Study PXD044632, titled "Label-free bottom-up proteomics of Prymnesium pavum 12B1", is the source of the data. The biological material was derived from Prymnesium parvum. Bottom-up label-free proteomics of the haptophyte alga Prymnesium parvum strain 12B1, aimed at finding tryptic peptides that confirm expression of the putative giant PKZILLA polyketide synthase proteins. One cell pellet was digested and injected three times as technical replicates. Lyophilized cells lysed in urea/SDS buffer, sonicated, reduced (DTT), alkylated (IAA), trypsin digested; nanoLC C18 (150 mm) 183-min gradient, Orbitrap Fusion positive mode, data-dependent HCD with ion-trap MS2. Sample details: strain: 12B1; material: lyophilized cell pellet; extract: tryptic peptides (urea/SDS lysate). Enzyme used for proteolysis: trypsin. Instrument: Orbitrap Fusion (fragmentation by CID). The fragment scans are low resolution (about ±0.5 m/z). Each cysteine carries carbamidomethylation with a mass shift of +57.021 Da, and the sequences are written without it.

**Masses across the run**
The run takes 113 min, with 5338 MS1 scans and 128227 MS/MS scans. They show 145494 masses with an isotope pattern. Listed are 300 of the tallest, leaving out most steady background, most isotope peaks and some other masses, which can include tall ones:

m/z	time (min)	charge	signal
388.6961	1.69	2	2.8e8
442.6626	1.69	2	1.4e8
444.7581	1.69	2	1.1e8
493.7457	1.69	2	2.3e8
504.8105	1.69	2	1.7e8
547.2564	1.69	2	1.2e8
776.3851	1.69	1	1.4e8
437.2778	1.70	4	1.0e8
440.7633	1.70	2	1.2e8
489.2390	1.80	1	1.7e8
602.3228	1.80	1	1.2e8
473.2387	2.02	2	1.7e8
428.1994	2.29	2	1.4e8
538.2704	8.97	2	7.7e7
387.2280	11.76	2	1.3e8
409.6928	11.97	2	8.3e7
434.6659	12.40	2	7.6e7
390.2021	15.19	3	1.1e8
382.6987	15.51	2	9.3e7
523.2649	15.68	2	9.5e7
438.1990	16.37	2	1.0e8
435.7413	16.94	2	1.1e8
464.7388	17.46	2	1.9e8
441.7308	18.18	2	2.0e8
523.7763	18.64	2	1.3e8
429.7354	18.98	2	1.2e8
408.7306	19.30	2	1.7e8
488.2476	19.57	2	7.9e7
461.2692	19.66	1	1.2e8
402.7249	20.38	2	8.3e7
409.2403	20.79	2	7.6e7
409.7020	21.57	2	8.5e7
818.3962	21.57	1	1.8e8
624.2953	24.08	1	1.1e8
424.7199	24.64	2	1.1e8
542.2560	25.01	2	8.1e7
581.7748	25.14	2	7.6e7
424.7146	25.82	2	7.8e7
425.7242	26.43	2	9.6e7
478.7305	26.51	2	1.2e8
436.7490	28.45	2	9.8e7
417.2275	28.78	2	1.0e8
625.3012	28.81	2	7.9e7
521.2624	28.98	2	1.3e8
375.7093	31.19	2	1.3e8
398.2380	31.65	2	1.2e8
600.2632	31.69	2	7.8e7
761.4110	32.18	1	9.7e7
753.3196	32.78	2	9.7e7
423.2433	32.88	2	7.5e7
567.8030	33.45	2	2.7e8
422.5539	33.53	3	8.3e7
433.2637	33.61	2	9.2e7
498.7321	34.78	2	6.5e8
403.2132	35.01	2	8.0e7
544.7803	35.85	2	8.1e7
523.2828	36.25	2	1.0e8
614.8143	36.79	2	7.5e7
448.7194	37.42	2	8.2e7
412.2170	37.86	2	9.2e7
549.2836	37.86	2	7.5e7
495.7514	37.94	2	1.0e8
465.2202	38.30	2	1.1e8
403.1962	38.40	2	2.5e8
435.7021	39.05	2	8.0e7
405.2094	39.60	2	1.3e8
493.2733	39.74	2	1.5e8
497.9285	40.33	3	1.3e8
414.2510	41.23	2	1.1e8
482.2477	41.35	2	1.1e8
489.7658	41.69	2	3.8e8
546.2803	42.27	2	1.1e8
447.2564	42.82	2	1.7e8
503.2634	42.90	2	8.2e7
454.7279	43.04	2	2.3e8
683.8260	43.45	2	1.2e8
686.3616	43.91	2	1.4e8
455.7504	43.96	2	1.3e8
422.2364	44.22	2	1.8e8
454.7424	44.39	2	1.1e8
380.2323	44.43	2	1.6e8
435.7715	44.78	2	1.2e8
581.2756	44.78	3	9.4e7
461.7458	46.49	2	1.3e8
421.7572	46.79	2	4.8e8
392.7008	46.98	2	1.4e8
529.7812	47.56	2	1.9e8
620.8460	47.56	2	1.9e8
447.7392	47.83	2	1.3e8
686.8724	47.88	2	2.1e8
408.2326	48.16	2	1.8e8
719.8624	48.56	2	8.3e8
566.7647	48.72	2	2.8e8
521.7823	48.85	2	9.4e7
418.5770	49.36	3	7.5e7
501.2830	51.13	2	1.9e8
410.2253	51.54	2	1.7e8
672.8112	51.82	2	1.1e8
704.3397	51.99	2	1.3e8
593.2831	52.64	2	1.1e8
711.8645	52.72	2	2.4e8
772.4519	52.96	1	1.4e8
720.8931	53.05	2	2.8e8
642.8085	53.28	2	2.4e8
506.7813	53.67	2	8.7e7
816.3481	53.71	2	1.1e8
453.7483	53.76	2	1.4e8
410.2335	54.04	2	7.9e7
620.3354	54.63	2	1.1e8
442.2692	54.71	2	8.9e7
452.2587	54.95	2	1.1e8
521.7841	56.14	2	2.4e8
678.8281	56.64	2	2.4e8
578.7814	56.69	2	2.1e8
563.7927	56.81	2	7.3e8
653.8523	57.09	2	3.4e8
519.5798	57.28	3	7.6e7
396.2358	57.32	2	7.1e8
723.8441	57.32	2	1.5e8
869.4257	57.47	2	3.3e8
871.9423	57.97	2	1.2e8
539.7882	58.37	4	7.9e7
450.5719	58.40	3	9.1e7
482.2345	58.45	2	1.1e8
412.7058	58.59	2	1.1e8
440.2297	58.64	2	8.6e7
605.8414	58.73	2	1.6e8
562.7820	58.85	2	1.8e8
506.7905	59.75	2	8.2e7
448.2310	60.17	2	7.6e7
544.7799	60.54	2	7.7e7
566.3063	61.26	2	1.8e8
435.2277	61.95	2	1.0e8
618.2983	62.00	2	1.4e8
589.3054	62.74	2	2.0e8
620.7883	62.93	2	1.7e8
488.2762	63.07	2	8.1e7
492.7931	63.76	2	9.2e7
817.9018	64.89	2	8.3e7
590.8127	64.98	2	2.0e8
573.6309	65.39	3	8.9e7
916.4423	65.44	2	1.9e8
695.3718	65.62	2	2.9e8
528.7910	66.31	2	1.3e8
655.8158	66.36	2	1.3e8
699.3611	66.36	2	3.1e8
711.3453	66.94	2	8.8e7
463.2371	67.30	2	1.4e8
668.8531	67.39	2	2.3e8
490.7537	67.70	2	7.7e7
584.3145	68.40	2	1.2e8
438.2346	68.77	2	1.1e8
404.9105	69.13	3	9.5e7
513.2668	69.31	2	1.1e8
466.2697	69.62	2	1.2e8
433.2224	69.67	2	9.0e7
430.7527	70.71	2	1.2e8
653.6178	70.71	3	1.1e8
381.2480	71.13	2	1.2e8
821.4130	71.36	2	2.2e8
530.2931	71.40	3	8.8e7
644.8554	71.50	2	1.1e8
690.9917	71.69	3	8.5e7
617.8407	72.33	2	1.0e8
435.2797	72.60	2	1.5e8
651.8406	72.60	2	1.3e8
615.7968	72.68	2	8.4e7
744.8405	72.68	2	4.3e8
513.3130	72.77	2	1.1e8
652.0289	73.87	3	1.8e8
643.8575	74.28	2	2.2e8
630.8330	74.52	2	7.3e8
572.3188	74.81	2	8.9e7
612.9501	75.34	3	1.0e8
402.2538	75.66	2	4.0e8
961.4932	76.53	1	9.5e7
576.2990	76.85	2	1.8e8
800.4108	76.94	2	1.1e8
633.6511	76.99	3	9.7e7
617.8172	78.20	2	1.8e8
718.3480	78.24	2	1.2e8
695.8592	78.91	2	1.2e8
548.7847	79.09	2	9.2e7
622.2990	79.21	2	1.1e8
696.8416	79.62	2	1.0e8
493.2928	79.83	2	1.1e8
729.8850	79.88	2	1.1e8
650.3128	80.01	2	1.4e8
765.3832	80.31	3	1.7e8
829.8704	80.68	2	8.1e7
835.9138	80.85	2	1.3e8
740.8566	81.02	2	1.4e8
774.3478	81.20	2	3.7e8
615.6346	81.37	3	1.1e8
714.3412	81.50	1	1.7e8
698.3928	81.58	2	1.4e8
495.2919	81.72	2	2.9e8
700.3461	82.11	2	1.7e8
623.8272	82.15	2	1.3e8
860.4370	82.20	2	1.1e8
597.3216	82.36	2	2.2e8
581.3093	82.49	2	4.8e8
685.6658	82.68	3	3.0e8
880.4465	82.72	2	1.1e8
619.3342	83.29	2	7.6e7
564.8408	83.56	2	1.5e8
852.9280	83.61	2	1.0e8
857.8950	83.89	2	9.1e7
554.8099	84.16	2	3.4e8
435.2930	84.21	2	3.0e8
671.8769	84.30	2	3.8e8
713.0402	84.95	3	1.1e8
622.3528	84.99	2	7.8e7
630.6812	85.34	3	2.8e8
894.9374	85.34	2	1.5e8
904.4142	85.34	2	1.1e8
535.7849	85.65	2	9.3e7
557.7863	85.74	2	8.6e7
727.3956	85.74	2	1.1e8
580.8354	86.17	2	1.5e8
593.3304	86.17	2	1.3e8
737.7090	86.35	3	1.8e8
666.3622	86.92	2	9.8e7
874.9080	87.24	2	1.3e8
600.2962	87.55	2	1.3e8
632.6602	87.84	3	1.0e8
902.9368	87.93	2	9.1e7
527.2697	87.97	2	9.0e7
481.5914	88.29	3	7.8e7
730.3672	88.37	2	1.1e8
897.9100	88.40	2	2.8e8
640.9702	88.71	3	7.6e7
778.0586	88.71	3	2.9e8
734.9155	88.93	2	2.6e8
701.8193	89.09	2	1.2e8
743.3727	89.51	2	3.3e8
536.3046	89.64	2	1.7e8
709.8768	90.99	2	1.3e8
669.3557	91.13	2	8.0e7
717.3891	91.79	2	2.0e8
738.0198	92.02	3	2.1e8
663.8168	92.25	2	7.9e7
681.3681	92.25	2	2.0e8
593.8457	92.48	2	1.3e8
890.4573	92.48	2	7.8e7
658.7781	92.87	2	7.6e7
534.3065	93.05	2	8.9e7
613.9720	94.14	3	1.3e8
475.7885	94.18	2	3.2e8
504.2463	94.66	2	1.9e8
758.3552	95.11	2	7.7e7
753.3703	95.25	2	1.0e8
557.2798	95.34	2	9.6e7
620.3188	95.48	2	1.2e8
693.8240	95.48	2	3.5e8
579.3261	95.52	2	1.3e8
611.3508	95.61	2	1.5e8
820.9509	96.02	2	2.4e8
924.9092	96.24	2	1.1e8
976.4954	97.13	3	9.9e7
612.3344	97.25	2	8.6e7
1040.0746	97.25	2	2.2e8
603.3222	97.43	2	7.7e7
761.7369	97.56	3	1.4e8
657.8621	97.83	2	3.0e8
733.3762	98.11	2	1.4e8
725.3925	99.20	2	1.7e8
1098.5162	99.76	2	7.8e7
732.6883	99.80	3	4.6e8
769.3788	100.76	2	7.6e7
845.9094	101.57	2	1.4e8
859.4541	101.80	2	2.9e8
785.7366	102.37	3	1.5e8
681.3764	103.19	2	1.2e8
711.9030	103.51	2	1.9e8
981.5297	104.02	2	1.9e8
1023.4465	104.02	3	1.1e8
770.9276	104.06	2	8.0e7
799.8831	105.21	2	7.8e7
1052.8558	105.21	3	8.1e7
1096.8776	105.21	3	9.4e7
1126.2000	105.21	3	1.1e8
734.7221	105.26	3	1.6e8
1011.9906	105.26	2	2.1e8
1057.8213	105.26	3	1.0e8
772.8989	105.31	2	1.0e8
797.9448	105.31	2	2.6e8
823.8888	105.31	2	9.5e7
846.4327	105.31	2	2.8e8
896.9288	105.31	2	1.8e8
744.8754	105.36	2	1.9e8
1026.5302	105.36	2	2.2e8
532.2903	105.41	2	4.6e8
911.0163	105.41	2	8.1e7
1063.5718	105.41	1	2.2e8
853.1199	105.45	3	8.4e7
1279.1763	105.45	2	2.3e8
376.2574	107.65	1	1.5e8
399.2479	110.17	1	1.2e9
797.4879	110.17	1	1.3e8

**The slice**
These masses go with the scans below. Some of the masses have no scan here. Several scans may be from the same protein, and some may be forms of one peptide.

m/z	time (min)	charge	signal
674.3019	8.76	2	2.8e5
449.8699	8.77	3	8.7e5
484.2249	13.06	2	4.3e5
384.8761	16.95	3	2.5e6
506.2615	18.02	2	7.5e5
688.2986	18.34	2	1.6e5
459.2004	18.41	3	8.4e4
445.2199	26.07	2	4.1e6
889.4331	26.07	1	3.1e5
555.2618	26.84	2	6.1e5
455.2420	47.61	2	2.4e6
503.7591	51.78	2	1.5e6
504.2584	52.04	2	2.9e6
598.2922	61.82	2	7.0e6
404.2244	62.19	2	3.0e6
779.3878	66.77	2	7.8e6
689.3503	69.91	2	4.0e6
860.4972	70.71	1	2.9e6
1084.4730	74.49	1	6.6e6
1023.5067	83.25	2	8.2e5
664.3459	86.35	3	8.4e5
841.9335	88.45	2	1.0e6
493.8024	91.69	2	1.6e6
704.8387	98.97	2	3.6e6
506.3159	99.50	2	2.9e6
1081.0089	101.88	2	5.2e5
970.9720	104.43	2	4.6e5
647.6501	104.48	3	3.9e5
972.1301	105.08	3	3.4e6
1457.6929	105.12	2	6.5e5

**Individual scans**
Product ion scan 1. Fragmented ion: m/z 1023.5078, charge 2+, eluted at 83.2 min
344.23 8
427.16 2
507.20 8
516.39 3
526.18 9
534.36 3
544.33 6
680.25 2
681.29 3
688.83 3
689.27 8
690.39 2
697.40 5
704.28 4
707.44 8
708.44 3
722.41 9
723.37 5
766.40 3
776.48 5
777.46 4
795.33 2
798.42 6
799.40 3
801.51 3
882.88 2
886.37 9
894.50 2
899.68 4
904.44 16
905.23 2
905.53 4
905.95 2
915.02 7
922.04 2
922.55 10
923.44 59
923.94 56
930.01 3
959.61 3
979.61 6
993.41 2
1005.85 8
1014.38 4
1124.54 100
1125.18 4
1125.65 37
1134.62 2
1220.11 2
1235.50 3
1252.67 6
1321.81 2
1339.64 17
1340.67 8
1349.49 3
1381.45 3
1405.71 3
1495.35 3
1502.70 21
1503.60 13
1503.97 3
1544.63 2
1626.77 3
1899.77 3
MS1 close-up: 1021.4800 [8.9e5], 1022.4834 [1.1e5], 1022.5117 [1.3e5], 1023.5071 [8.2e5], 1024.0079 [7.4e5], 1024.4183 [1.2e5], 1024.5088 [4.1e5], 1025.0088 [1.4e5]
First choice: SIPFVYSQPQTTYNTATK
Match confidence: 99%
From: Uncharacterized protein (AB1Y20_015465, A0AB34JWV0)
Annotation: 1124.54: y10, 923.44: y16 2+, 1502.70: y13, 1339.64: y12, 904.44: b8-H2O, 1503.60: y13 iso1, 922.55: b8, 526.18: b5-H2O, 1340.67: y12 iso1, 689.27: b6-H2O, 707.44: b6, 544.33: b5, 1252.67: y11, 798.42: y7, 776.48: b7-H2O, 697.40: y6, 801.51: y14 2+, 534.36: y5, 799.40: y7 iso1, 1626.77: b14, 766.40: a7, 708.44: b6 iso1, 894.50: a8, 680.25: y6-NH3, 427.16: b4-H2O

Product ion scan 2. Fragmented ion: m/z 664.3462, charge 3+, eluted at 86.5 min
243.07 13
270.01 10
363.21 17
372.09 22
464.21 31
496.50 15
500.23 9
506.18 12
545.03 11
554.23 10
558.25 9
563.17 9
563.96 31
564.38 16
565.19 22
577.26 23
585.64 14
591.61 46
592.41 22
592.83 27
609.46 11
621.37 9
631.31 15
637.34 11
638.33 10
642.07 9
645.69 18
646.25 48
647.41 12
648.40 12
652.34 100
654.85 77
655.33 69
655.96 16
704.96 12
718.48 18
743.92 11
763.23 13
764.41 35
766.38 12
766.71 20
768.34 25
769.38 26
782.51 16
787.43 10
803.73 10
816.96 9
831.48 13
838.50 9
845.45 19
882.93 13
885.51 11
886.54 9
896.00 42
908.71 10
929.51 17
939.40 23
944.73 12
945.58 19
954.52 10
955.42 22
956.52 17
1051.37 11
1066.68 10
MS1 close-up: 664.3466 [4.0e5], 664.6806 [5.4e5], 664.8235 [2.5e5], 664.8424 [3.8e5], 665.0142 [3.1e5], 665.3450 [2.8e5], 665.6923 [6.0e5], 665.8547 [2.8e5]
First choice: ISTGFVRPSPDAWLTTSR
Match confidence: 99%
From: Uncharacterized protein (AB1Y20_015465, A0AB34JWV0)
Annotation: 896.00: y16 2+, 764.41: b14 2+, 563.96: y15 3+, 464.21: y4, 939.40: y17 2+, 577.26: y5, 945.58: b9, 845.45: y15 2+, 363.21: y3, 763.23: y6, 506.18: b5, 816.96: y14 2+

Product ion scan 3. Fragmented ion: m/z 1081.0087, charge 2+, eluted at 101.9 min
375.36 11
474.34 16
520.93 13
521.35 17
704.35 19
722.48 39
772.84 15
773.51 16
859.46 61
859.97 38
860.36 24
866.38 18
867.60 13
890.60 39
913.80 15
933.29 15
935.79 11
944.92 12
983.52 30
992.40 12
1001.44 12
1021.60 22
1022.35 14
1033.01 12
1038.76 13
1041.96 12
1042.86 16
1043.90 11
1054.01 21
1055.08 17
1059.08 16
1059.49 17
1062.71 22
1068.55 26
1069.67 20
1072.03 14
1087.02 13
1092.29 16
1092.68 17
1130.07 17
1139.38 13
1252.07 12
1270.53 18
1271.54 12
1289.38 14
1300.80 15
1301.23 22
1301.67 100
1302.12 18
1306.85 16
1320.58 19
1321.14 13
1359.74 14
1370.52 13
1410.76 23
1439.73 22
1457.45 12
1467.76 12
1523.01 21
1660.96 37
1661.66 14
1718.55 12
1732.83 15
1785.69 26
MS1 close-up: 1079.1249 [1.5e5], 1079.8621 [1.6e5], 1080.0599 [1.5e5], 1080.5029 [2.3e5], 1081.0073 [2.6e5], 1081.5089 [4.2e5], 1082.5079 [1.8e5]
First choice: DALEAPNEDIAMSVDDVSIR via the M+1 peak
Match confidence: 90%
From: Annexin (AB1Y20_001796, A0AB34KEK0)
Annotation: 890.60: y8, 1660.96: y15, 1785.69: b17, 1068.55: b10, 1439.73: b14-NH3, 1021.60: y9, 1069.67: b10 iso1, 1320.58: y12, 704.35: y6, 866.38: y16 2+, 1270.53: b12, 1092.68: y10, 474.34: y4, 1271.54: b12 iso1, 375.36: y3

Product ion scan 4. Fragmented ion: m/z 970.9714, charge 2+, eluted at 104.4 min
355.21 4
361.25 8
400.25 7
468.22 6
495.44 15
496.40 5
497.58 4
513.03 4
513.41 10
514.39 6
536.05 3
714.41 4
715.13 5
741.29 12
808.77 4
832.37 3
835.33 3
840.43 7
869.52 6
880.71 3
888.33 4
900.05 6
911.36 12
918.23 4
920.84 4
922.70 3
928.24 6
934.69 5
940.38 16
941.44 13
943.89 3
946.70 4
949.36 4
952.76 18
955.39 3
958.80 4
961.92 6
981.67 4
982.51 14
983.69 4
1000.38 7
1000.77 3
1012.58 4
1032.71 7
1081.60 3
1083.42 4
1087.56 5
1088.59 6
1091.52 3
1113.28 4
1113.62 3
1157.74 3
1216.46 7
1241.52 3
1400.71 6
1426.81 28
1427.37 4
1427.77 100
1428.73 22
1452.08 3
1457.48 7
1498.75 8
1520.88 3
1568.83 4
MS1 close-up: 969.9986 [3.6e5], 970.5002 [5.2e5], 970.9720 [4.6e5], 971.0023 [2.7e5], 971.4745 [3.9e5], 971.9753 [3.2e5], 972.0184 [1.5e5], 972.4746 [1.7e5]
First choice: LLSGLDGATMAAVCAAYEK
Match confidence: 90%
From: Annexin (AB1Y20_001796, A0AB34KEK0)
Annotation: 982.51: y9, 911.36: y8, 741.29: y6, 1457.48: y14, 840.43: y7, 961.92: prec-H2O 2+, 983.69: y9 iso1, 1012.58: b11-H2O, 1083.42: b12-H2O, 1113.62: y10

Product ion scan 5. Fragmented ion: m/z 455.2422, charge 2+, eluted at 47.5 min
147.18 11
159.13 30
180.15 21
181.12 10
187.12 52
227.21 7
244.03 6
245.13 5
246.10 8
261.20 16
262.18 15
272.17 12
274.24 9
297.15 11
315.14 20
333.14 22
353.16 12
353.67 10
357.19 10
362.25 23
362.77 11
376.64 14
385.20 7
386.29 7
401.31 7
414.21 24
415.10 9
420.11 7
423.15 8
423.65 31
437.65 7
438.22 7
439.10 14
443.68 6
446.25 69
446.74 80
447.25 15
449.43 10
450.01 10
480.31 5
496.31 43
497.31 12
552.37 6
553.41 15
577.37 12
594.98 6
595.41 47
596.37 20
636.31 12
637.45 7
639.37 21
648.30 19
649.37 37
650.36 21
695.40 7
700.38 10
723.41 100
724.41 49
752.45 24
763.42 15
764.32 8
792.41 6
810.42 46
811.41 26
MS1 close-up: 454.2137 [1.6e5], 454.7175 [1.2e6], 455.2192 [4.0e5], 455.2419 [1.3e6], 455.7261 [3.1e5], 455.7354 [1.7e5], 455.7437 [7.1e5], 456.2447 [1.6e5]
First choice: VSQVYWK
Match confidence: 90%
From: Annexin (AB1Y20_001796, A0AB34KEK0)
Annotation: 723.41: y5, 446.25: prec-H2O 2+, 187.12: b2, 724.41: y5 iso1, 595.41: y4, 810.42: y6, 496.31: y3, 811.41: y6 iso1, 414.21: b4, 362.25: y5 2+, 333.14: y2, 596.37: y4 iso1, 315.14: b3, 763.42: b6, 577.37: b5 or y4-H2O, 497.31: y3 iso1, 147.18: y1, 297.15: b3-H2O, 415.10: b4 iso1, 764.32: b6 iso1, 792.41: y6-H2O

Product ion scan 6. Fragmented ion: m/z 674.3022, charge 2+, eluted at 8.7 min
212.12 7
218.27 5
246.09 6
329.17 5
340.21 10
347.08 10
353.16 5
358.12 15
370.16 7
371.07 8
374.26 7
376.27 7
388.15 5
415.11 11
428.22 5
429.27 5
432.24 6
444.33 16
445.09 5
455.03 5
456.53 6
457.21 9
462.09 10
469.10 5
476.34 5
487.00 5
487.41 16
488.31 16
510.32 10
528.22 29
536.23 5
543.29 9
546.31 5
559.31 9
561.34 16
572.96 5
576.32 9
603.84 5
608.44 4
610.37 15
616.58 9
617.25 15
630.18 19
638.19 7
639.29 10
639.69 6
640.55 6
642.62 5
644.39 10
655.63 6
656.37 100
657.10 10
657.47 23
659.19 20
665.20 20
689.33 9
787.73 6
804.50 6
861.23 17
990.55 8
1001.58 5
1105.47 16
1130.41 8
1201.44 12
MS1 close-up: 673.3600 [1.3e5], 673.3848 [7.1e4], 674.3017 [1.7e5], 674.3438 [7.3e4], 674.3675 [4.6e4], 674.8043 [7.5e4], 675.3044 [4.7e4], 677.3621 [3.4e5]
First choice: GGKDEGDQVDEAK
Match confidence: 99%
From: Annexin (AB1Y20_001796, A0AB34KEK0)
Annotation: 659.19: b7, 665.20: prec-H2O 2+, 861.23: y8, 561.34: y5, 1105.47: y10, 617.25: y11 2+, 358.12: b4, 1201.44: b12, 340.21: b4-H2O, 462.09: y4, 347.08: y3, 689.33: y6, 543.29: y5-H2O, 1130.41: b11, 990.55: y9, 804.50: y7, 329.17: y3-H2O, 469.10: b5-H2O, 218.27: y2

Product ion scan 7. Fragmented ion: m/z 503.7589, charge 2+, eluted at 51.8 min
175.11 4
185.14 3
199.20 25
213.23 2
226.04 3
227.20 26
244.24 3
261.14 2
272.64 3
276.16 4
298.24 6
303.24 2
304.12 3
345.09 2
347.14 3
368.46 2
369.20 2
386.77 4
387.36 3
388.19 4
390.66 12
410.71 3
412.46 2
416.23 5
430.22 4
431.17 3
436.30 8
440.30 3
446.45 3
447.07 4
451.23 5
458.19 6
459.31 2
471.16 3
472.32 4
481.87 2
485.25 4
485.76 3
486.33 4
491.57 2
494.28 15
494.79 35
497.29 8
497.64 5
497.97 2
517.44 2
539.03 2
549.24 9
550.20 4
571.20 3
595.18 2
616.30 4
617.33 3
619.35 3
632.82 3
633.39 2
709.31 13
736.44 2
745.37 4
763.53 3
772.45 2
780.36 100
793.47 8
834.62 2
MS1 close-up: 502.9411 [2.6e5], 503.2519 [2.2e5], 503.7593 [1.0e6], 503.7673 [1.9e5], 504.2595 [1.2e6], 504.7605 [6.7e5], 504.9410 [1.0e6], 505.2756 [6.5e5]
First choice: LIACLCTR
Match confidence: 99%
From: Annexin (AB1Y20_001796, A0AB34KEK0)
Annotation: 780.36: y6, 494.79: prec-H2O 2+, 227.20: b2, 199.20: a2, 709.31: y5, 390.66: y6 2+, 549.24: y4, 436.30: y3, 298.24: b3, 458.19: b4, 550.20: y4 iso1, 430.22: a4, 175.11: y1, 276.16: y2, 440.30: b4-H2O, 459.31: b4 iso1

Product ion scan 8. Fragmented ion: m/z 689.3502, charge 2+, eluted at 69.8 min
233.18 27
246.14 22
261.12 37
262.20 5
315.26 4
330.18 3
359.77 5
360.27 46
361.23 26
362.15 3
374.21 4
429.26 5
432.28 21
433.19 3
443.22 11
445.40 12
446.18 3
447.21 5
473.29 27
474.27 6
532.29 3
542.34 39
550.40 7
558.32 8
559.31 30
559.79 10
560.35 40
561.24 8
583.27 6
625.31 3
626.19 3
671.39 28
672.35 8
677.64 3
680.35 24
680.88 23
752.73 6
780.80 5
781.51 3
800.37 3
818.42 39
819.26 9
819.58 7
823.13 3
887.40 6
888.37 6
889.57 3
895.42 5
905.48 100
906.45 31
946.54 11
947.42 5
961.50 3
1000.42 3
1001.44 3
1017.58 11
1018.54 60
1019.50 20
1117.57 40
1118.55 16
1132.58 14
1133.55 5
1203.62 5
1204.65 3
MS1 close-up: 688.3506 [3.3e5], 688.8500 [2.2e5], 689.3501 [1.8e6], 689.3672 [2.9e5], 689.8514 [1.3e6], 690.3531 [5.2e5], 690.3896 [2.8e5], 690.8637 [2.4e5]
First choice: FIVLSEEQADAR
Match confidence: 99%
From: Annexin (AB1Y20_001796, A0AB34KEK0)
Annotation: 905.48: y8, 1018.54: y9, 360.27: b3, 560.35: y5 or b5, 1117.57: y10, 542.34: b5-H2O, 818.42: y7, 261.12: b2, 906.45: y8 iso1, 559.31: y10 2+, 671.39: b6-H2O or y6-H2O, 233.18: a2, 473.29: b4, 361.23: y3, 680.35: prec-H2O 2+, 246.14: y2, 432.28: y4, 1019.50: y9 iso1, 1118.55: y10 iso1, 1132.58: b10, 445.40: a4, 946.54: b8, 1017.58: b9, 819.26: y7 iso1, 474.27: b4 iso1, 887.40: y8-H2O, 1133.55: b10 iso1, 1203.62: b11, 947.42: b8 iso1, 362.15: y3 iso1, 433.19: y4 iso1, 1204.65: b11 iso1

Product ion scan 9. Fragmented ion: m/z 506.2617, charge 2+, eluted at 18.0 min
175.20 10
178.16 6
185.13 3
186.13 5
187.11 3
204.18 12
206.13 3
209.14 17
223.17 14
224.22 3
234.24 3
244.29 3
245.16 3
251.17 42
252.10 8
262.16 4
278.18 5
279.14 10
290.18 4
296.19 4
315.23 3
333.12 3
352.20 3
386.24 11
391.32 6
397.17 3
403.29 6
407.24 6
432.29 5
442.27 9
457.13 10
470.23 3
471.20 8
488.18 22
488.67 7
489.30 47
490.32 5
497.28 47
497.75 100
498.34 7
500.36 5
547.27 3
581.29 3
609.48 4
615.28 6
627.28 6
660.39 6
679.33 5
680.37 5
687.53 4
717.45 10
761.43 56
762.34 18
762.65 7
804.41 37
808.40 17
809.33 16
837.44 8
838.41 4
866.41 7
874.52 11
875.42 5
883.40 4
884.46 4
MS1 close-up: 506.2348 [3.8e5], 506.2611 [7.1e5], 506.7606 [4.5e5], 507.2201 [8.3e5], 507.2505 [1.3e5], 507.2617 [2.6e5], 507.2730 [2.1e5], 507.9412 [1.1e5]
First choice: HLTQEIDR
Match confidence: 99%
From: Coiled-coil domain-containing protein 6 (AB1Y20_021855, A0AB34JMP1)
Annotation: 761.43: y6, 497.28: prec-H2O 2+, 251.17: b2, 762.34: y6 iso1, 223.17: a2, 874.52: y7, 386.24: y3-NH3, 175.20: y1, 837.44: b7, 660.39: y5, 403.29: y3, 875.42: y7 iso1, 838.41: b7 iso1, 609.48: b5, 290.18: y2, 352.20: b3

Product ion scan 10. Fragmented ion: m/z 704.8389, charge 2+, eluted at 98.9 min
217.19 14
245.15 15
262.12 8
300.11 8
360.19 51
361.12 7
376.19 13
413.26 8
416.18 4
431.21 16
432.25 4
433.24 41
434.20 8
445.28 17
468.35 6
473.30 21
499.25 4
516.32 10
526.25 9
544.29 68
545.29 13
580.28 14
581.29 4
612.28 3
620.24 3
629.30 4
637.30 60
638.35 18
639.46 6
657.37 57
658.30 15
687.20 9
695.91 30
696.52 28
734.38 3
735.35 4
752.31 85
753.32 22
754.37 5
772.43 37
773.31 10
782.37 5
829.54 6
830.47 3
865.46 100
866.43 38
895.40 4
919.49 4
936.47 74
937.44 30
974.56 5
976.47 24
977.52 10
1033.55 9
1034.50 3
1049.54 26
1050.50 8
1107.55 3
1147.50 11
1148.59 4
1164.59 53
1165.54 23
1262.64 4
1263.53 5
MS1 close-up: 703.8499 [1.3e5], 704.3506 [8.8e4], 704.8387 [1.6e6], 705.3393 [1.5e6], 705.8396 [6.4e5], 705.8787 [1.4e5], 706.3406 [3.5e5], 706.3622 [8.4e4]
First choice: MLDLALDGFGNDK
Match confidence: 99%
From: Annexin (AB1Y20_001796, A0AB34KEK0)
Annotation: 865.46: y8, 752.31: y7, 936.47: y9, 544.29: b5, 637.30: y6, 657.37: b6, 1164.59: y11, 360.19: b3, 433.24: y4, 866.43: y8 iso1, 772.43: b7, 695.91: prec-H2O 2+, 937.44: y9 iso1, 1049.54: y10, 976.47: b9, 1165.54: y11 iso1, 753.32: y7 iso1, 473.30: b4, 638.35: y6 iso1, 445.28: a4, 658.30: b6 iso1, 245.15: b2, 217.19: a2, 580.28: y5, 376.19: y3, 545.29: b5 iso1, 1147.50: b11, 516.32: a5, 977.52: b9 iso1, 773.31: b7 iso1, 526.25: b5-H2O, 1033.55: b10, 262.12: y2, 434.20: y4 iso1, 1050.50: y10 iso1, 361.12: b3 iso1, 829.54: b8, 735.35: y7-NH3, 1262.64: b12, 1148.59: b11 iso1, 581.29: y5 iso1, 416.18: y4-NH3, 919.49: y9-NH3, 629.30: a6, 734.38: y7-H2O, 620.24: y6-NH3, 830.47: b8 iso1, 1034.50: b10 iso1

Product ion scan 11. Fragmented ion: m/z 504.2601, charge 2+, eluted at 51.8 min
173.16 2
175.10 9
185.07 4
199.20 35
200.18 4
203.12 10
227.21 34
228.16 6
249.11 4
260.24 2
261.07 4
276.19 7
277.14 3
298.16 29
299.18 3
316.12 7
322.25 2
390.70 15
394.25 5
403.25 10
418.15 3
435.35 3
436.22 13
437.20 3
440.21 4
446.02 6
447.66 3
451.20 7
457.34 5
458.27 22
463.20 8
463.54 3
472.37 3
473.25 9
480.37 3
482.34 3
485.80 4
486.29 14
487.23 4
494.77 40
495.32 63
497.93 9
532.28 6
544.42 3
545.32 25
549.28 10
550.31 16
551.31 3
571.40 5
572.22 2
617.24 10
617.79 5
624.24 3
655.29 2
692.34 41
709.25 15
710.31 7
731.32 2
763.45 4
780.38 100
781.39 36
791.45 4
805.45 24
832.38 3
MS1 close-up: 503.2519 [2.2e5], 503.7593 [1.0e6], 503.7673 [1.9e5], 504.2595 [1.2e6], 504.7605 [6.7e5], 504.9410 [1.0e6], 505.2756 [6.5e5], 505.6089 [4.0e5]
First choice: LIACLCTR via the M+1 peak
Match confidence: 99%
From: Annexin (AB1Y20_001796, A0AB34KEK0)
Annotation: 780.38: y6, 692.34: y5-NH3, 494.77: prec-H2O 2+, 781.39: y6 iso1, 199.20: a2, 227.21: b2, 298.16: b3, 458.27: b4, 709.25: y5, 390.70: y6 2+, 436.22: y3, 549.28: y4, 175.10: y1, 710.31: y5 iso1, 276.19: y2, 532.28: y4-NH3, 571.40: b5, 440.21: b4-H2O, 437.20: y3 iso1, 418.15: y3-H2O, 832.38: b7, 731.32: b6, 572.22: b5 iso1

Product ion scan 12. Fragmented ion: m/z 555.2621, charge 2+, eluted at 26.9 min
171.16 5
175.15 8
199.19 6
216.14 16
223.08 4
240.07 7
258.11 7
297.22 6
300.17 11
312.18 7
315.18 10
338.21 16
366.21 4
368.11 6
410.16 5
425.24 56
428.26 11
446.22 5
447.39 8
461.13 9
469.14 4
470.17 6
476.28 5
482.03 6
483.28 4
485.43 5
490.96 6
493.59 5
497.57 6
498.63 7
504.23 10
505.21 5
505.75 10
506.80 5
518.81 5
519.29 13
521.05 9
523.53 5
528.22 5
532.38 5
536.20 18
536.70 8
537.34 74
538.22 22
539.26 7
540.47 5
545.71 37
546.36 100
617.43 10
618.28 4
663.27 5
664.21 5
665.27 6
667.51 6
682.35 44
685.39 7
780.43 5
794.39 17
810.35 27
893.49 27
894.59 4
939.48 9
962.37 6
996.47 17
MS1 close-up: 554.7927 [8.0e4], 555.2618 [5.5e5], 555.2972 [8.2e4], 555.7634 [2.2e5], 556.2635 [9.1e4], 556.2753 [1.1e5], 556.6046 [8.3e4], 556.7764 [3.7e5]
First choice: LGEQQESYR
Match confidence: 99%
From: Coiled-coil domain-containing protein 6 (AB1Y20_021855, A0AB34JMP1)
Annotation: 546.36: prec-H2O 2+, 425.24: y3, 682.35: y5, 810.35: y6, 536.20: y4-H2O, 996.47: y8, 338.21: y2, 300.17: b3, 428.26: b4, 939.48: y7, 175.15: y1, 685.39: b6, 665.27: y5-NH3, 171.16: b2, 410.16: b4-H2O

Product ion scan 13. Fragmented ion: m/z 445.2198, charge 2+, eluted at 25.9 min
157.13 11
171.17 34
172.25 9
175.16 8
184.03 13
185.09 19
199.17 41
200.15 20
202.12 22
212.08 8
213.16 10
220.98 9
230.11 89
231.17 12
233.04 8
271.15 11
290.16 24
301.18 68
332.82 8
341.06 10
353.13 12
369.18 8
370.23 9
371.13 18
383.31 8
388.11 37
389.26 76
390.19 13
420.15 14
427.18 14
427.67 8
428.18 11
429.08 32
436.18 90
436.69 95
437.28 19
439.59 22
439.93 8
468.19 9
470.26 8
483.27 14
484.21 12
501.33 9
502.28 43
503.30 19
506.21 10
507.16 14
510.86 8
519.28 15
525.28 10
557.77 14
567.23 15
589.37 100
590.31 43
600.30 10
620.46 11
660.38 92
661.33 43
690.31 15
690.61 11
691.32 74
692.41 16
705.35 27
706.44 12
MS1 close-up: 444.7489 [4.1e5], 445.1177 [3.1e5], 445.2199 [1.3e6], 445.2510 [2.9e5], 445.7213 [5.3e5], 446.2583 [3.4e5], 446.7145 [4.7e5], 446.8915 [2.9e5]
First choice: NDASLVDR
Match confidence: 99%
From: Annexin (AB1Y20_001796, A0AB34KEK0)
Annotation: 589.37: y5, 660.38: y6, 436.18: prec-H2O 2+, 230.11: b2, 389.26: y3, 301.18: b3, 661.33: y6 iso1, 590.31: y5 iso1, 502.28: y4, 388.11: b4, 290.16: y2, 202.12: a2, 503.30: y4 iso1, 371.13: b4-NH3 or y3-H2O, 483.27: b5-H2O, 390.19: y3 iso1, 157.13: y1-H2O, 600.30: b6, 213.16: b2-NH3, 501.33: b5, 212.08: b2-H2O, 175.16: y1

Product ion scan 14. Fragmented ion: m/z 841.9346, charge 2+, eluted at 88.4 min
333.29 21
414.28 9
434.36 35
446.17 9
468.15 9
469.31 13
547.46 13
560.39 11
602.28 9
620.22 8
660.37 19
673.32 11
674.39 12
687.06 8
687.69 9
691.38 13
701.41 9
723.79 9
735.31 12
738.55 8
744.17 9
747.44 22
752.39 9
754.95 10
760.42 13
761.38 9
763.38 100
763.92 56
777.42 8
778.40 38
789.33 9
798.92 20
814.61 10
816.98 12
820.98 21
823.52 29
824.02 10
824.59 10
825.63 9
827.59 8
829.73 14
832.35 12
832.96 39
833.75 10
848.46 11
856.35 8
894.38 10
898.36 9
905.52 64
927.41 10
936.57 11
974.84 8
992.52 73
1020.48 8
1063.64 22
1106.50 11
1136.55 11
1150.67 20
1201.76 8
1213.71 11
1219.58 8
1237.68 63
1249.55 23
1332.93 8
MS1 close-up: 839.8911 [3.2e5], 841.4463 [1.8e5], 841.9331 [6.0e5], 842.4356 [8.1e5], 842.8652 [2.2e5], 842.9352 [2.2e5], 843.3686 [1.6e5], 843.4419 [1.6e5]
First choice: AFNISSASGTSLLTSAR
Match confidence: 99%
From: Coiled-coil domain-containing protein 6 (AB1Y20_021855, A0AB34JMP1)
Annotation: 992.52: y10, 905.52: y9, 1237.68: y13, 832.96: prec-H2O 2+, 778.40: b8, 434.36: y4, 1249.55: b13, 1063.64: y11, 747.44: y7, 333.29: y3 or b3, 1150.67: y12, 660.37: y6, 760.42: b8-H2O, 691.38: b7, 547.46: y5, 674.39: b7-NH3, 673.32: b7-H2O, 848.46: y8, 1136.55: b12, 936.57: b10, 446.17: b4, 602.28: b6-H2O, 620.22: b6, 1219.58: y13-H2O

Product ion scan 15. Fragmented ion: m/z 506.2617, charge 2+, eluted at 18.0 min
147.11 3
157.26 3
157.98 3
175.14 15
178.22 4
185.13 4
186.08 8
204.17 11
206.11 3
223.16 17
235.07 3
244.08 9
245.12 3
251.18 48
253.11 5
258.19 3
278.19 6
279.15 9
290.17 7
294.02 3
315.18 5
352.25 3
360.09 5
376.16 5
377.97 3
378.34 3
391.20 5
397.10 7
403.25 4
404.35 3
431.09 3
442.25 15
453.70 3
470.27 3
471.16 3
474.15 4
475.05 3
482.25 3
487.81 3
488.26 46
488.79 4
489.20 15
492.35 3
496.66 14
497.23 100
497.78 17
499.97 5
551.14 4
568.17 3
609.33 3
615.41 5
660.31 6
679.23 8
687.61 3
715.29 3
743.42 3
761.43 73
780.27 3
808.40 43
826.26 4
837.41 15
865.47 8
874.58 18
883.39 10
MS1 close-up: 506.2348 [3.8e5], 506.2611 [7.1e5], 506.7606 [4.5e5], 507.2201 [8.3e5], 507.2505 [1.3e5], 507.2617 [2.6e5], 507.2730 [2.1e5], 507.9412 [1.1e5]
The same precursor as scan 9 and at about the same time. Recurring here: that scan's b5, b7, y1, y2, y3, y5, y6 and y7.
First choice: HLTQEIDR
Match confidence: 99%
From: Coiled-coil domain-containing protein 6 (AB1Y20_021855, A0AB34JMP1)
Annotation: 497.23: prec-H2O 2+, 761.43: y6, 251.18: b2, 874.58: y7, 223.16: a2, 837.41: b7, 175.14: y1, 290.17: y2, 660.31: y5, 403.25: y3, 352.25: b3, 743.42: y6-H2O, 609.33: b5

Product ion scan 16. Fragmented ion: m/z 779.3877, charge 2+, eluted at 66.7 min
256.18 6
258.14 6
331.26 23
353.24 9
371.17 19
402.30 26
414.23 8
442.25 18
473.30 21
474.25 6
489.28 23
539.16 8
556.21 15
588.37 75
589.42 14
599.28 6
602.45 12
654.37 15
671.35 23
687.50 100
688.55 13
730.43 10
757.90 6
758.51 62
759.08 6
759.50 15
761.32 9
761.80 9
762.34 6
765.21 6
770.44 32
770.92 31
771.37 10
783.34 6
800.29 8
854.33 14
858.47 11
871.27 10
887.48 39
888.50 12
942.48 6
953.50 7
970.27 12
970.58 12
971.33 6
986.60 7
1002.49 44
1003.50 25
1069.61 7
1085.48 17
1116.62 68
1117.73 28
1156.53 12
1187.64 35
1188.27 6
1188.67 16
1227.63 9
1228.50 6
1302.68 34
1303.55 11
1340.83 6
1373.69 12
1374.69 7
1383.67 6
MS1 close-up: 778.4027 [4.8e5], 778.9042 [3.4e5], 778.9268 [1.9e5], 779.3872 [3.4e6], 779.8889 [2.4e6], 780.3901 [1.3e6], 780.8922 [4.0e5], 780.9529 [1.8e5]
First choice: LAADANDEAVDAALAK
Match confidence: 99%
From: Annexin (AB1Y20_001796, A0AB34KEK0)
Annotation: 687.50: y7 or y14 2+, 588.37: y6, 1116.62: y11, 758.51: y8, 1002.49: y10, 887.48: y9, 1187.64: y12, 1302.68: y13, 770.44: prec-H2O 2+, 1117.73: y11 iso1, 402.30: y4, 1003.50: y10 iso1, 671.35: b7, 331.26: y3, 473.30: y5, 371.17: b4, 442.25: b5, 1085.48: b11, 654.37: b7-NH3, 556.21: b6, 854.33: b9-NH3, 589.42: y6 iso1, 888.50: y9 iso1, 1156.53: b12, 970.58: b10, 1373.69: y14, 1303.55: y13 iso1, 871.27: b9, 353.24: b4-H2O, 1227.63: b13, 414.23: a5, 800.29: b8, 539.16: b6-NH3, 1374.69: y14 iso1, 953.50: b10-NH3, 474.25: y5 iso1, 942.48: a10, 1340.83: b14, 783.34: b8-NH3, 1383.67: a15, 1228.50: b13 iso1, 256.18: b3

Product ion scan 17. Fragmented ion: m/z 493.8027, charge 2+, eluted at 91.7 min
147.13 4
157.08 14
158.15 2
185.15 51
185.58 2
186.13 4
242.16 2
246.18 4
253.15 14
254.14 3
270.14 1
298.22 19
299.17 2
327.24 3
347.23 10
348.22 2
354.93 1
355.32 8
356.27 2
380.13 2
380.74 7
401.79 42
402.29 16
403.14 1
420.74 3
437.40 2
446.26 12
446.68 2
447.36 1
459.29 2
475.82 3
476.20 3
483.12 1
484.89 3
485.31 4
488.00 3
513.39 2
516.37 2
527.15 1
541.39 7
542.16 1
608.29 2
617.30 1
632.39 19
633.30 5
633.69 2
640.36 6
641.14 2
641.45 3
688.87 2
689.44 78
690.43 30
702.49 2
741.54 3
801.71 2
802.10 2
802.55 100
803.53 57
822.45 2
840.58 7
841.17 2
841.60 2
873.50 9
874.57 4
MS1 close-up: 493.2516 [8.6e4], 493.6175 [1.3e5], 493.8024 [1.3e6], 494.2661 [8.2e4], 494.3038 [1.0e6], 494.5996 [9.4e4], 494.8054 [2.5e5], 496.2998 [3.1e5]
First choice: LAIGWVTVK
Match confidence: 99%
From: Annexin (AB1Y20_001796, A0AB34KEK0)
Annotation: 802.55: y7, 689.44: y6, 803.53: y7 iso1, 185.15: b2, 401.79: y7 2+, 690.43: y6 iso1, 632.39: y5, 298.22: b3, 157.08: a2, 446.26: y4, 347.23: y3, 873.50: y8, 355.32: b4, 541.39: b5, 840.58: b8, 640.36: b6, 633.30: y5 iso1, 874.57: y8 iso1, 147.13: y1, 246.18: y2, 327.24: a4, 484.89: prec-H2O 2+, 741.54: b7, 356.27: b4 iso1

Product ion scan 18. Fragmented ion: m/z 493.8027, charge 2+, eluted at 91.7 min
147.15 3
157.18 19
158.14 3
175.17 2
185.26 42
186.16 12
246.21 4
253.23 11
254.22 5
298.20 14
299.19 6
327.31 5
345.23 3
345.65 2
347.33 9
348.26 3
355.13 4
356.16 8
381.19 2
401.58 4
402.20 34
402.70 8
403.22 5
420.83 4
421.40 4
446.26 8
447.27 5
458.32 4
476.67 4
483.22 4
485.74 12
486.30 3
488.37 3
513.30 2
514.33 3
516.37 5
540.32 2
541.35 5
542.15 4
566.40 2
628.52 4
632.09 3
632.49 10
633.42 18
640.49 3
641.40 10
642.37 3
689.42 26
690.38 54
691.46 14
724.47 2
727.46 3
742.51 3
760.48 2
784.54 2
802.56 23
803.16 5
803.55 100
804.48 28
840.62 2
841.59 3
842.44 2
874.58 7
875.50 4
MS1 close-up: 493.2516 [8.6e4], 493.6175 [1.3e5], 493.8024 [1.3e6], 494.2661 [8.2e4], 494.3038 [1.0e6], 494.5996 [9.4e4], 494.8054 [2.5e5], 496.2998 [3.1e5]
The same precursor as scan 17 and at about the same time. Recurring here: scan 17's y1, y2, y3, y4, y5, y6, y7 and y7 2+.
First choice: LAIGWVTVK
Match confidence: 99%
From: Annexin (AB1Y20_001796, A0AB34KEK0)
Annotation: 185.26: b2, 402.20: y7 2+, 689.42: y6, 802.56: y7, 157.18: a2, 298.20: b3, 485.74: prec-NH3 2+, 632.49: y5, 347.33: y3, 446.26: y4, 541.35: b5, 246.21: y2, 640.49: b6, 147.15: y1, 784.54: y7-H2O, 840.62: b8

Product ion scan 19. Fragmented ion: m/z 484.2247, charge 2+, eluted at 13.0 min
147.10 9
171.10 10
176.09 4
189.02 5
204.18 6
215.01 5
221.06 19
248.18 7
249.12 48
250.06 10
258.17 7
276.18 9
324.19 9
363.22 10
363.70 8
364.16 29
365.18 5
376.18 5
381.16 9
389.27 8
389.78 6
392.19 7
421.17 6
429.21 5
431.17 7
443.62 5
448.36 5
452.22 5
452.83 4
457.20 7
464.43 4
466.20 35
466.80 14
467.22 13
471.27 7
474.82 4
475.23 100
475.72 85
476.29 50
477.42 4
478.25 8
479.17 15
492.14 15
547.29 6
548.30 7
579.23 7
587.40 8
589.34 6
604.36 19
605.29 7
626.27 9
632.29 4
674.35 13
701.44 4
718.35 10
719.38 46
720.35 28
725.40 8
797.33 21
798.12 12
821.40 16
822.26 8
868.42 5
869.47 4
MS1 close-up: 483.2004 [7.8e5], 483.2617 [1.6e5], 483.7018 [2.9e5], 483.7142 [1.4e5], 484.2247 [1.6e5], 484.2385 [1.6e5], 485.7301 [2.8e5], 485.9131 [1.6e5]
First choice: [Gln->pyro-Glu]-QHDQSLEK
Match confidence: 99%
From: Annexin (AB1Y20_001796, A0AB34KEK0)
Annotation: 475.23: prec-H2O 2+, 476.29: y4, 249.12: b2, 719.38: y6, 364.16: b3, 720.35: y6 iso1, 221.06: a2, 604.36: y5, 821.40: b7, 492.14: b4, 674.35: b6-H2O, 276.18: y2, 147.10: y1, 389.27: y3, 822.26: b7 iso1, 587.40: y5-NH3, 605.29: y5 iso1, 258.17: y2-H2O, 579.23: b5, 365.18: b3 iso1, 701.44: y6-H2O, 477.42: y4 iso1

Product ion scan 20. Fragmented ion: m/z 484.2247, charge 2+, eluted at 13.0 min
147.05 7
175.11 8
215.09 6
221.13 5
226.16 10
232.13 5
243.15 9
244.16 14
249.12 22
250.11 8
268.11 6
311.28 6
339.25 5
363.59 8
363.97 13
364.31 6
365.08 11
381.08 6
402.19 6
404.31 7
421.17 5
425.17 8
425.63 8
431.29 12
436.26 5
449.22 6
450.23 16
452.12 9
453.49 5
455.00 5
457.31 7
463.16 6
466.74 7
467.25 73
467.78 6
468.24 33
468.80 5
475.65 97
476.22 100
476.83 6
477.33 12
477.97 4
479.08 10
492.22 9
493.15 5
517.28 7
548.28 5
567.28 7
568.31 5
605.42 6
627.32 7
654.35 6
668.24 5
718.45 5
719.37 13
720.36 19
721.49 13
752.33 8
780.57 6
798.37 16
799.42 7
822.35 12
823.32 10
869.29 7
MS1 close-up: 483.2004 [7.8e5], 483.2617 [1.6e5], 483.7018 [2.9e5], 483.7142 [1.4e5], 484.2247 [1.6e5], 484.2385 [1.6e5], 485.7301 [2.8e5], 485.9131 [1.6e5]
The same precursor as scan 19 and at about the same time. Shared peaks include that scan's b2, b4, y1, y4 and y6.
First choice: [Gln->pyro-Glu]-QHDQSLEK
Match confidence: 85%
From: Annexin (AB1Y20_001796, A0AB34KEK0)
Annotation: 476.22: y4, 475.65: prec-H2O 2+, 249.12: b2, 719.37: y6, 492.22: b4, 147.05: y1, 232.13: b2-NH3, 221.13: a2

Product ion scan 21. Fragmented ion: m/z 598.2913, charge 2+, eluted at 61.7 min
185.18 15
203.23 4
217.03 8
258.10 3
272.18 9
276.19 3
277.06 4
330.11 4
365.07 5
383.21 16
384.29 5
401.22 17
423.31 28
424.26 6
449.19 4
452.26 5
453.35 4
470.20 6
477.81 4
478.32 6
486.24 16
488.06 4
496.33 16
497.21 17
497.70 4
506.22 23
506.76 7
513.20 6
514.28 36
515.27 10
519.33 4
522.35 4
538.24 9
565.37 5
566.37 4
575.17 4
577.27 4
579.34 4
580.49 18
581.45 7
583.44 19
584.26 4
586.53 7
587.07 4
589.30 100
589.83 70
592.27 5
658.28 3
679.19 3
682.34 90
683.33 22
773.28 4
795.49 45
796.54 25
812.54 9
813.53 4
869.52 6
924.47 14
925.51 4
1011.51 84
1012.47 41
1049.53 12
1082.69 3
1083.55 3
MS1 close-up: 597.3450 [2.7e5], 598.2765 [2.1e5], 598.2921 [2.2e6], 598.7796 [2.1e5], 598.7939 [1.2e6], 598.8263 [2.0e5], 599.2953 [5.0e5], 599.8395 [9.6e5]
First choice: LASELSGDFEK
Match confidence: 99%
From: Annexin (AB1Y20_001796, A0AB34KEK0)
Annotation: 589.30: prec-H2O 2+, 682.34: y6, 1011.51: y9, 795.49: y7, 1012.47: y9 iso1, 514.28: b5, 423.31: y3, 796.54: y7 iso1, 506.22: y9 2+, 683.33: y6 iso1, 583.44: b6-H2O, 401.22: b4, 496.33: b5-H2O, 383.21: b4-H2O, 185.18: b2, 924.47: y8, 1049.53: b10, 515.27: b5 iso1, 538.24: y4, 272.18: b3, 424.26: y3 iso1, 384.29: b4-H2O iso1, 584.26: b6-H2O iso1, 773.28: b8, 577.27: y5-H2O, 925.51: y8 iso1, 276.19: y2, 658.28: b7, 258.10: y2-H2O

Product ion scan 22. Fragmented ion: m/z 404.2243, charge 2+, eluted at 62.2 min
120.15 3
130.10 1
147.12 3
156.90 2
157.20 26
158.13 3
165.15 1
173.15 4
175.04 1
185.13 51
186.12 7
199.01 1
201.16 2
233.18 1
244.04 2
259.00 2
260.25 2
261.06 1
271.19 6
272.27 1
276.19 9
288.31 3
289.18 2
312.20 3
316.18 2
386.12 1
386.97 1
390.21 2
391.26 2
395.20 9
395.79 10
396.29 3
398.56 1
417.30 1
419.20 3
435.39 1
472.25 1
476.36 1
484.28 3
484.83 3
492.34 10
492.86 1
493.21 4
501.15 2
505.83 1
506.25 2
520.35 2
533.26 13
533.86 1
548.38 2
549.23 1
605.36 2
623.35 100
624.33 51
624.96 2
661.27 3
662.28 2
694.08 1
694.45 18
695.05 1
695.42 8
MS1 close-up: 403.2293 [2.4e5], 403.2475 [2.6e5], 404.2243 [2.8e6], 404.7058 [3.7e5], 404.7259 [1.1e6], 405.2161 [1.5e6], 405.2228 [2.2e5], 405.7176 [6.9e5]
First choice: LAMTMLK
Match confidence: 99%
From: Annexin (AB1Y20_001796, A0AB34KEK0)
Annotation: 623.35: y5, 185.13: b2, 624.33: y5 iso1, 157.20: a2, 694.45: y6, 492.34: y4, 395.20: prec-H2O 2+, 288.31: a3, 312.20: y5 2+, 661.27: b6, 147.12: y1, 605.36: y5-H2O, 260.25: y2, 548.38: b5, 662.28: b6 iso1

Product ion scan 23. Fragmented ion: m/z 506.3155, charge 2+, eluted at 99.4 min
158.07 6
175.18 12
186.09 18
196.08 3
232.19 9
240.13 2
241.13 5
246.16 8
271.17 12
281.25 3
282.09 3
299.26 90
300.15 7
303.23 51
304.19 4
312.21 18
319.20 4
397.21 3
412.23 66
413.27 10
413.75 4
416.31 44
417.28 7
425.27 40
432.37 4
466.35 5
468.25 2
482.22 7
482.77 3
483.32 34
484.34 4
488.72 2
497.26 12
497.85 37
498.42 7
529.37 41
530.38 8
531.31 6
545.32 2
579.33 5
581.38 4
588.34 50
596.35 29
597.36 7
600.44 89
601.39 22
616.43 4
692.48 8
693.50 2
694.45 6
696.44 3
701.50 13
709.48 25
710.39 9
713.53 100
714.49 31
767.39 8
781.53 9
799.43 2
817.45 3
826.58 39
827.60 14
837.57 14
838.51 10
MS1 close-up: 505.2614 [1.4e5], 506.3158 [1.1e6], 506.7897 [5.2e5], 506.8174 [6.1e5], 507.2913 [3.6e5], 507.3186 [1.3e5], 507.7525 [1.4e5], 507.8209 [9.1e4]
First choice: NALLALLQR
Match confidence: 99%
From: Annexin (AB1Y20_001796, A0AB34KEK0)
Annotation: 713.53: y6, 299.26: b3, 600.44: y5, 412.23: b4, 303.23: y2, 416.31: y3, 529.37: y4, 826.58: y7, 483.32: b5, 714.49: y6 iso1, 596.35: b6, 709.48: b7, 601.39: y5 iso1, 186.09: b2, 837.57: b8, 827.60: y7 iso1, 271.17: a3, 497.26: prec-H2O 2+, 175.18: y1, 413.27: b4 iso1, 710.39: b7 iso1, 692.48: b7-NH3, 530.38: y4 iso1, 597.36: b6 iso1, 417.28: y3 iso1, 466.35: b5-NH3, 579.33: b6-NH3, 484.34: b5 iso1, 282.09: b3-NH3, 696.44: y6-NH3, 281.25: b3-H2O, 693.50: b7-NH3 iso1

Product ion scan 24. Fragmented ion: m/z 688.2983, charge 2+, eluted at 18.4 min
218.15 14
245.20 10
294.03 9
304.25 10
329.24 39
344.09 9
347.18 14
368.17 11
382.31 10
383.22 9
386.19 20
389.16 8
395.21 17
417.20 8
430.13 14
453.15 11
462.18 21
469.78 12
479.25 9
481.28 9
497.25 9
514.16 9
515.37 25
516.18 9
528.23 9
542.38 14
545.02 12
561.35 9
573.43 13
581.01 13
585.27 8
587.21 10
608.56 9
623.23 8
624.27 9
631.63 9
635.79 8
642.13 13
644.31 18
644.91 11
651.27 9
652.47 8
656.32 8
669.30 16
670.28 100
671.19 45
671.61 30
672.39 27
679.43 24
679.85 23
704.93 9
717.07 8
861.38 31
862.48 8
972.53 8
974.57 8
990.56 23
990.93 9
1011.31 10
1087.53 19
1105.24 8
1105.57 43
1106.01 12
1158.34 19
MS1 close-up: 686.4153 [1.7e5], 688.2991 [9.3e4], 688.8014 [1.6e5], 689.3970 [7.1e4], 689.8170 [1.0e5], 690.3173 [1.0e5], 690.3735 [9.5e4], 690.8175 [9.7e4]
Compared with scan 6, this peptide measures about 27.99 Da heavier. Recurring here: scan 6's y2, y3, y4, y5, y8, y9 and y10. Moved by the same mass: that scan's b4 to 386.19.
First choice: [Formyl]-GGKDEGDQVDEAK
Match confidence: 90%
From: Annexin (AB1Y20_001796, A0AB34KEK0)
Annotation: 670.28: b7-NH3, 671.19: b7-NH3 iso1, 1105.57: y10, 329.24: y3-H2O, 861.38: y8, 679.43: prec-H2O 2+, 990.56: y9, 462.18: y4, 386.19: b4, 669.30: b7-H2O, 347.18: y3, 218.15: y2, 368.17: b4-H2O, 1011.31: b10-H2O, 561.35: y5, 497.25: b5-H2O, 862.48: y8 iso1

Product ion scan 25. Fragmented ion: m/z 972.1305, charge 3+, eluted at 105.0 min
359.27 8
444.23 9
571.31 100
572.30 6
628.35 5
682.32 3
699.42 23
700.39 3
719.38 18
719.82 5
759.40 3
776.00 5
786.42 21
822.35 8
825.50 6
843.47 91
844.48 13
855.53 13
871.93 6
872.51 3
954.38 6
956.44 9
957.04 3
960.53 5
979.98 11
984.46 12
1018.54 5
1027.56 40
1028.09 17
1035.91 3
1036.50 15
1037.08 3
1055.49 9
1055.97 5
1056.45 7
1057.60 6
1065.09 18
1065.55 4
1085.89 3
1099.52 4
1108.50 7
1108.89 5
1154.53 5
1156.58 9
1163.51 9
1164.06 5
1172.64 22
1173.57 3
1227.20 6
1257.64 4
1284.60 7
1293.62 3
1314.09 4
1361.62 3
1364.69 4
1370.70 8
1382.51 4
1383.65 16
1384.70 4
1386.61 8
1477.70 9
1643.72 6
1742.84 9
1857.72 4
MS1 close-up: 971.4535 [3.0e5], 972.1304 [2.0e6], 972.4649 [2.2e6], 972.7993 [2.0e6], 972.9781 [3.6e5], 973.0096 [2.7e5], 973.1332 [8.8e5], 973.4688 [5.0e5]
First choice: SLQDPSGGLEATTEQEVDTLGSQPDALR
Match confidence: 99%
From: Annexin (AB1Y20_001796, A0AB34KEK0)
Annotation: 571.31: y5, 843.47: y8, 1027.56: b20-H2O 2+ or a11, 699.42: y6, 1172.64: y11, 786.42: y7, 1065.09: b21 2+, 1383.65: y13-NH3, 1036.50: b20 2+, 855.53: b9, 844.48: y8 iso1, 984.46: b10, 979.98: b19 2+, 1156.58: b12, 1742.84: b17, 1055.49: b11, 444.23: b4, 1163.51: b23-H2O 2+, 956.44: y9 or a10, 359.27: y3, 1370.70: b27 2+, 1386.61: b14, 822.35: b16 2+, 1108.50: b22 2+, 1284.60: y25-H2O 2+, 572.30: y5 iso1, 1643.72: b16, 825.50: y8-H2O, 1227.20: y24-H2O 2+, 871.93: b17 2+, 1154.53: y11-H2O, 628.35: b6, 1055.97: b21-H2O 2+, 1257.64: b13, 1857.72: b18, 1384.70: y13-NH3 iso1, 1099.52: b22-H2O 2+, 1314.09: b26 2+, 700.39: y6 iso1, 1173.57: y11 iso1, 682.32: y6-NH3, 957.04: y18-H2O 2+, 1293.62: y25 2+, 1361.62: b27-H2O 2+

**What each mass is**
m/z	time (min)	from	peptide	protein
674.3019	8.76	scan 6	GGKDEGDQVDEAK	Annexin (A0AB34KEK0)
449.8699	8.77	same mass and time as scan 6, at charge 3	GGKDEGDQVDEAK	Annexin (A0AB34KEK0)
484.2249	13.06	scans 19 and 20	[Gln->pyro-Glu]-QHDQSLEK	Annexin (A0AB34KEK0)
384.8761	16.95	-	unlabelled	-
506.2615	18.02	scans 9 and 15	HLTQEIDR	Coiled-coil domain-containing protein 6 (A0AB34JMP1)
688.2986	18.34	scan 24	[Formyl]-GGKDEGDQVDEAK	Annexin (A0AB34KEK0)
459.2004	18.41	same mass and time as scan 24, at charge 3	[Formyl]-GGKDEGDQVDEAK	Annexin (A0AB34KEK0)
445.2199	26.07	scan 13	NDASLVDR	Annexin (A0AB34KEK0)
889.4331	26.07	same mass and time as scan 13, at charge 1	NDASLVDR	Annexin (A0AB34KEK0)
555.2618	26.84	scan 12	LGEQQESYR	Coiled-coil domain-containing protein 6 (A0AB34JMP1)
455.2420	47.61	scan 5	VSQVYWK	Annexin (A0AB34KEK0)
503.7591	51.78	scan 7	LIACLCTR	Annexin (A0AB34KEK0)
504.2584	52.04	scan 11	LIACLCTR via the M+1 peak	Annexin (A0AB34KEK0)
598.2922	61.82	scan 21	LASELSGDFEK	Annexin (A0AB34KEK0)
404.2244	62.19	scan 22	LAMTMLK	Annexin (A0AB34KEK0)
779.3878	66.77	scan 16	LAADANDEAVDAALAK	Annexin (A0AB34KEK0)
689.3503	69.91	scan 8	FIVLSEEQADAR	Annexin (A0AB34KEK0)
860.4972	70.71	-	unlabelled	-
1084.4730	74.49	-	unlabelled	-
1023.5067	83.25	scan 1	SIPFVYSQPQTTYNTATK	Uncharacterized protein (A0AB34JWV0)
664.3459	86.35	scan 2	ISTGFVRPSPDAWLTTSR	Uncharacterized protein (A0AB34JWV0)
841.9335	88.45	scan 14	AFNISSASGTSLLTSAR	Coiled-coil domain-containing protein 6 (A0AB34JMP1)
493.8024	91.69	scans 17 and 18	LAIGWVTVK	Annexin (A0AB34KEK0)
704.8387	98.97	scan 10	MLDLALDGFGNDK	Annexin (A0AB34KEK0)
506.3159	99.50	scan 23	NALLALLQR	Annexin (A0AB34KEK0)
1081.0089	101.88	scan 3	DALEAPNEDIAMSVDDVSIR via the M+1 peak	Annexin (A0AB34KEK0)
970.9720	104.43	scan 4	LLSGLDGATMAAVCAAYEK	Annexin (A0AB34KEK0)
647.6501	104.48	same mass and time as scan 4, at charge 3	LLSGLDGATMAAVCAAYEK	Annexin (A0AB34KEK0)
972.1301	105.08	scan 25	SLQDPSGGLEATTEQEVDTLGSQPDALR	Annexin (A0AB34KEK0)
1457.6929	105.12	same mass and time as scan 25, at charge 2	SLQDPSGGLEATTEQEVDTLGSQPDALR	Annexin (A0AB34KEK0)

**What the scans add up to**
- Scans 1 and 2: 2 peptides of Uncharacterized protein (AB1Y20_015465, A0AB34JWV0). These scans cover residues 164-181 and 231-248 of its 264 residues.
- Scans 3, 4, 5, 6, 7, 8, 10, 11, 13, 16, 17, 18, 19, 20, 21, 22, 23, 24 and 25: 15 peptides of Annexin (AB1Y20_001796, A0AB34KEK0). These scans cover residues 107-114, 231-243, 343-361, 389-416, 470-484, 500-524, 550-575, 579-594, 651-659 and 724-752 of its 957 residues.
- Scans 9, 12, 14 and 15: 3 peptides of Coiled-coil domain-containing protein 6 (AB1Y20_021855, A0AB34JMP1). These scans cover residues 209-225 and 284-300 of its 354 residues.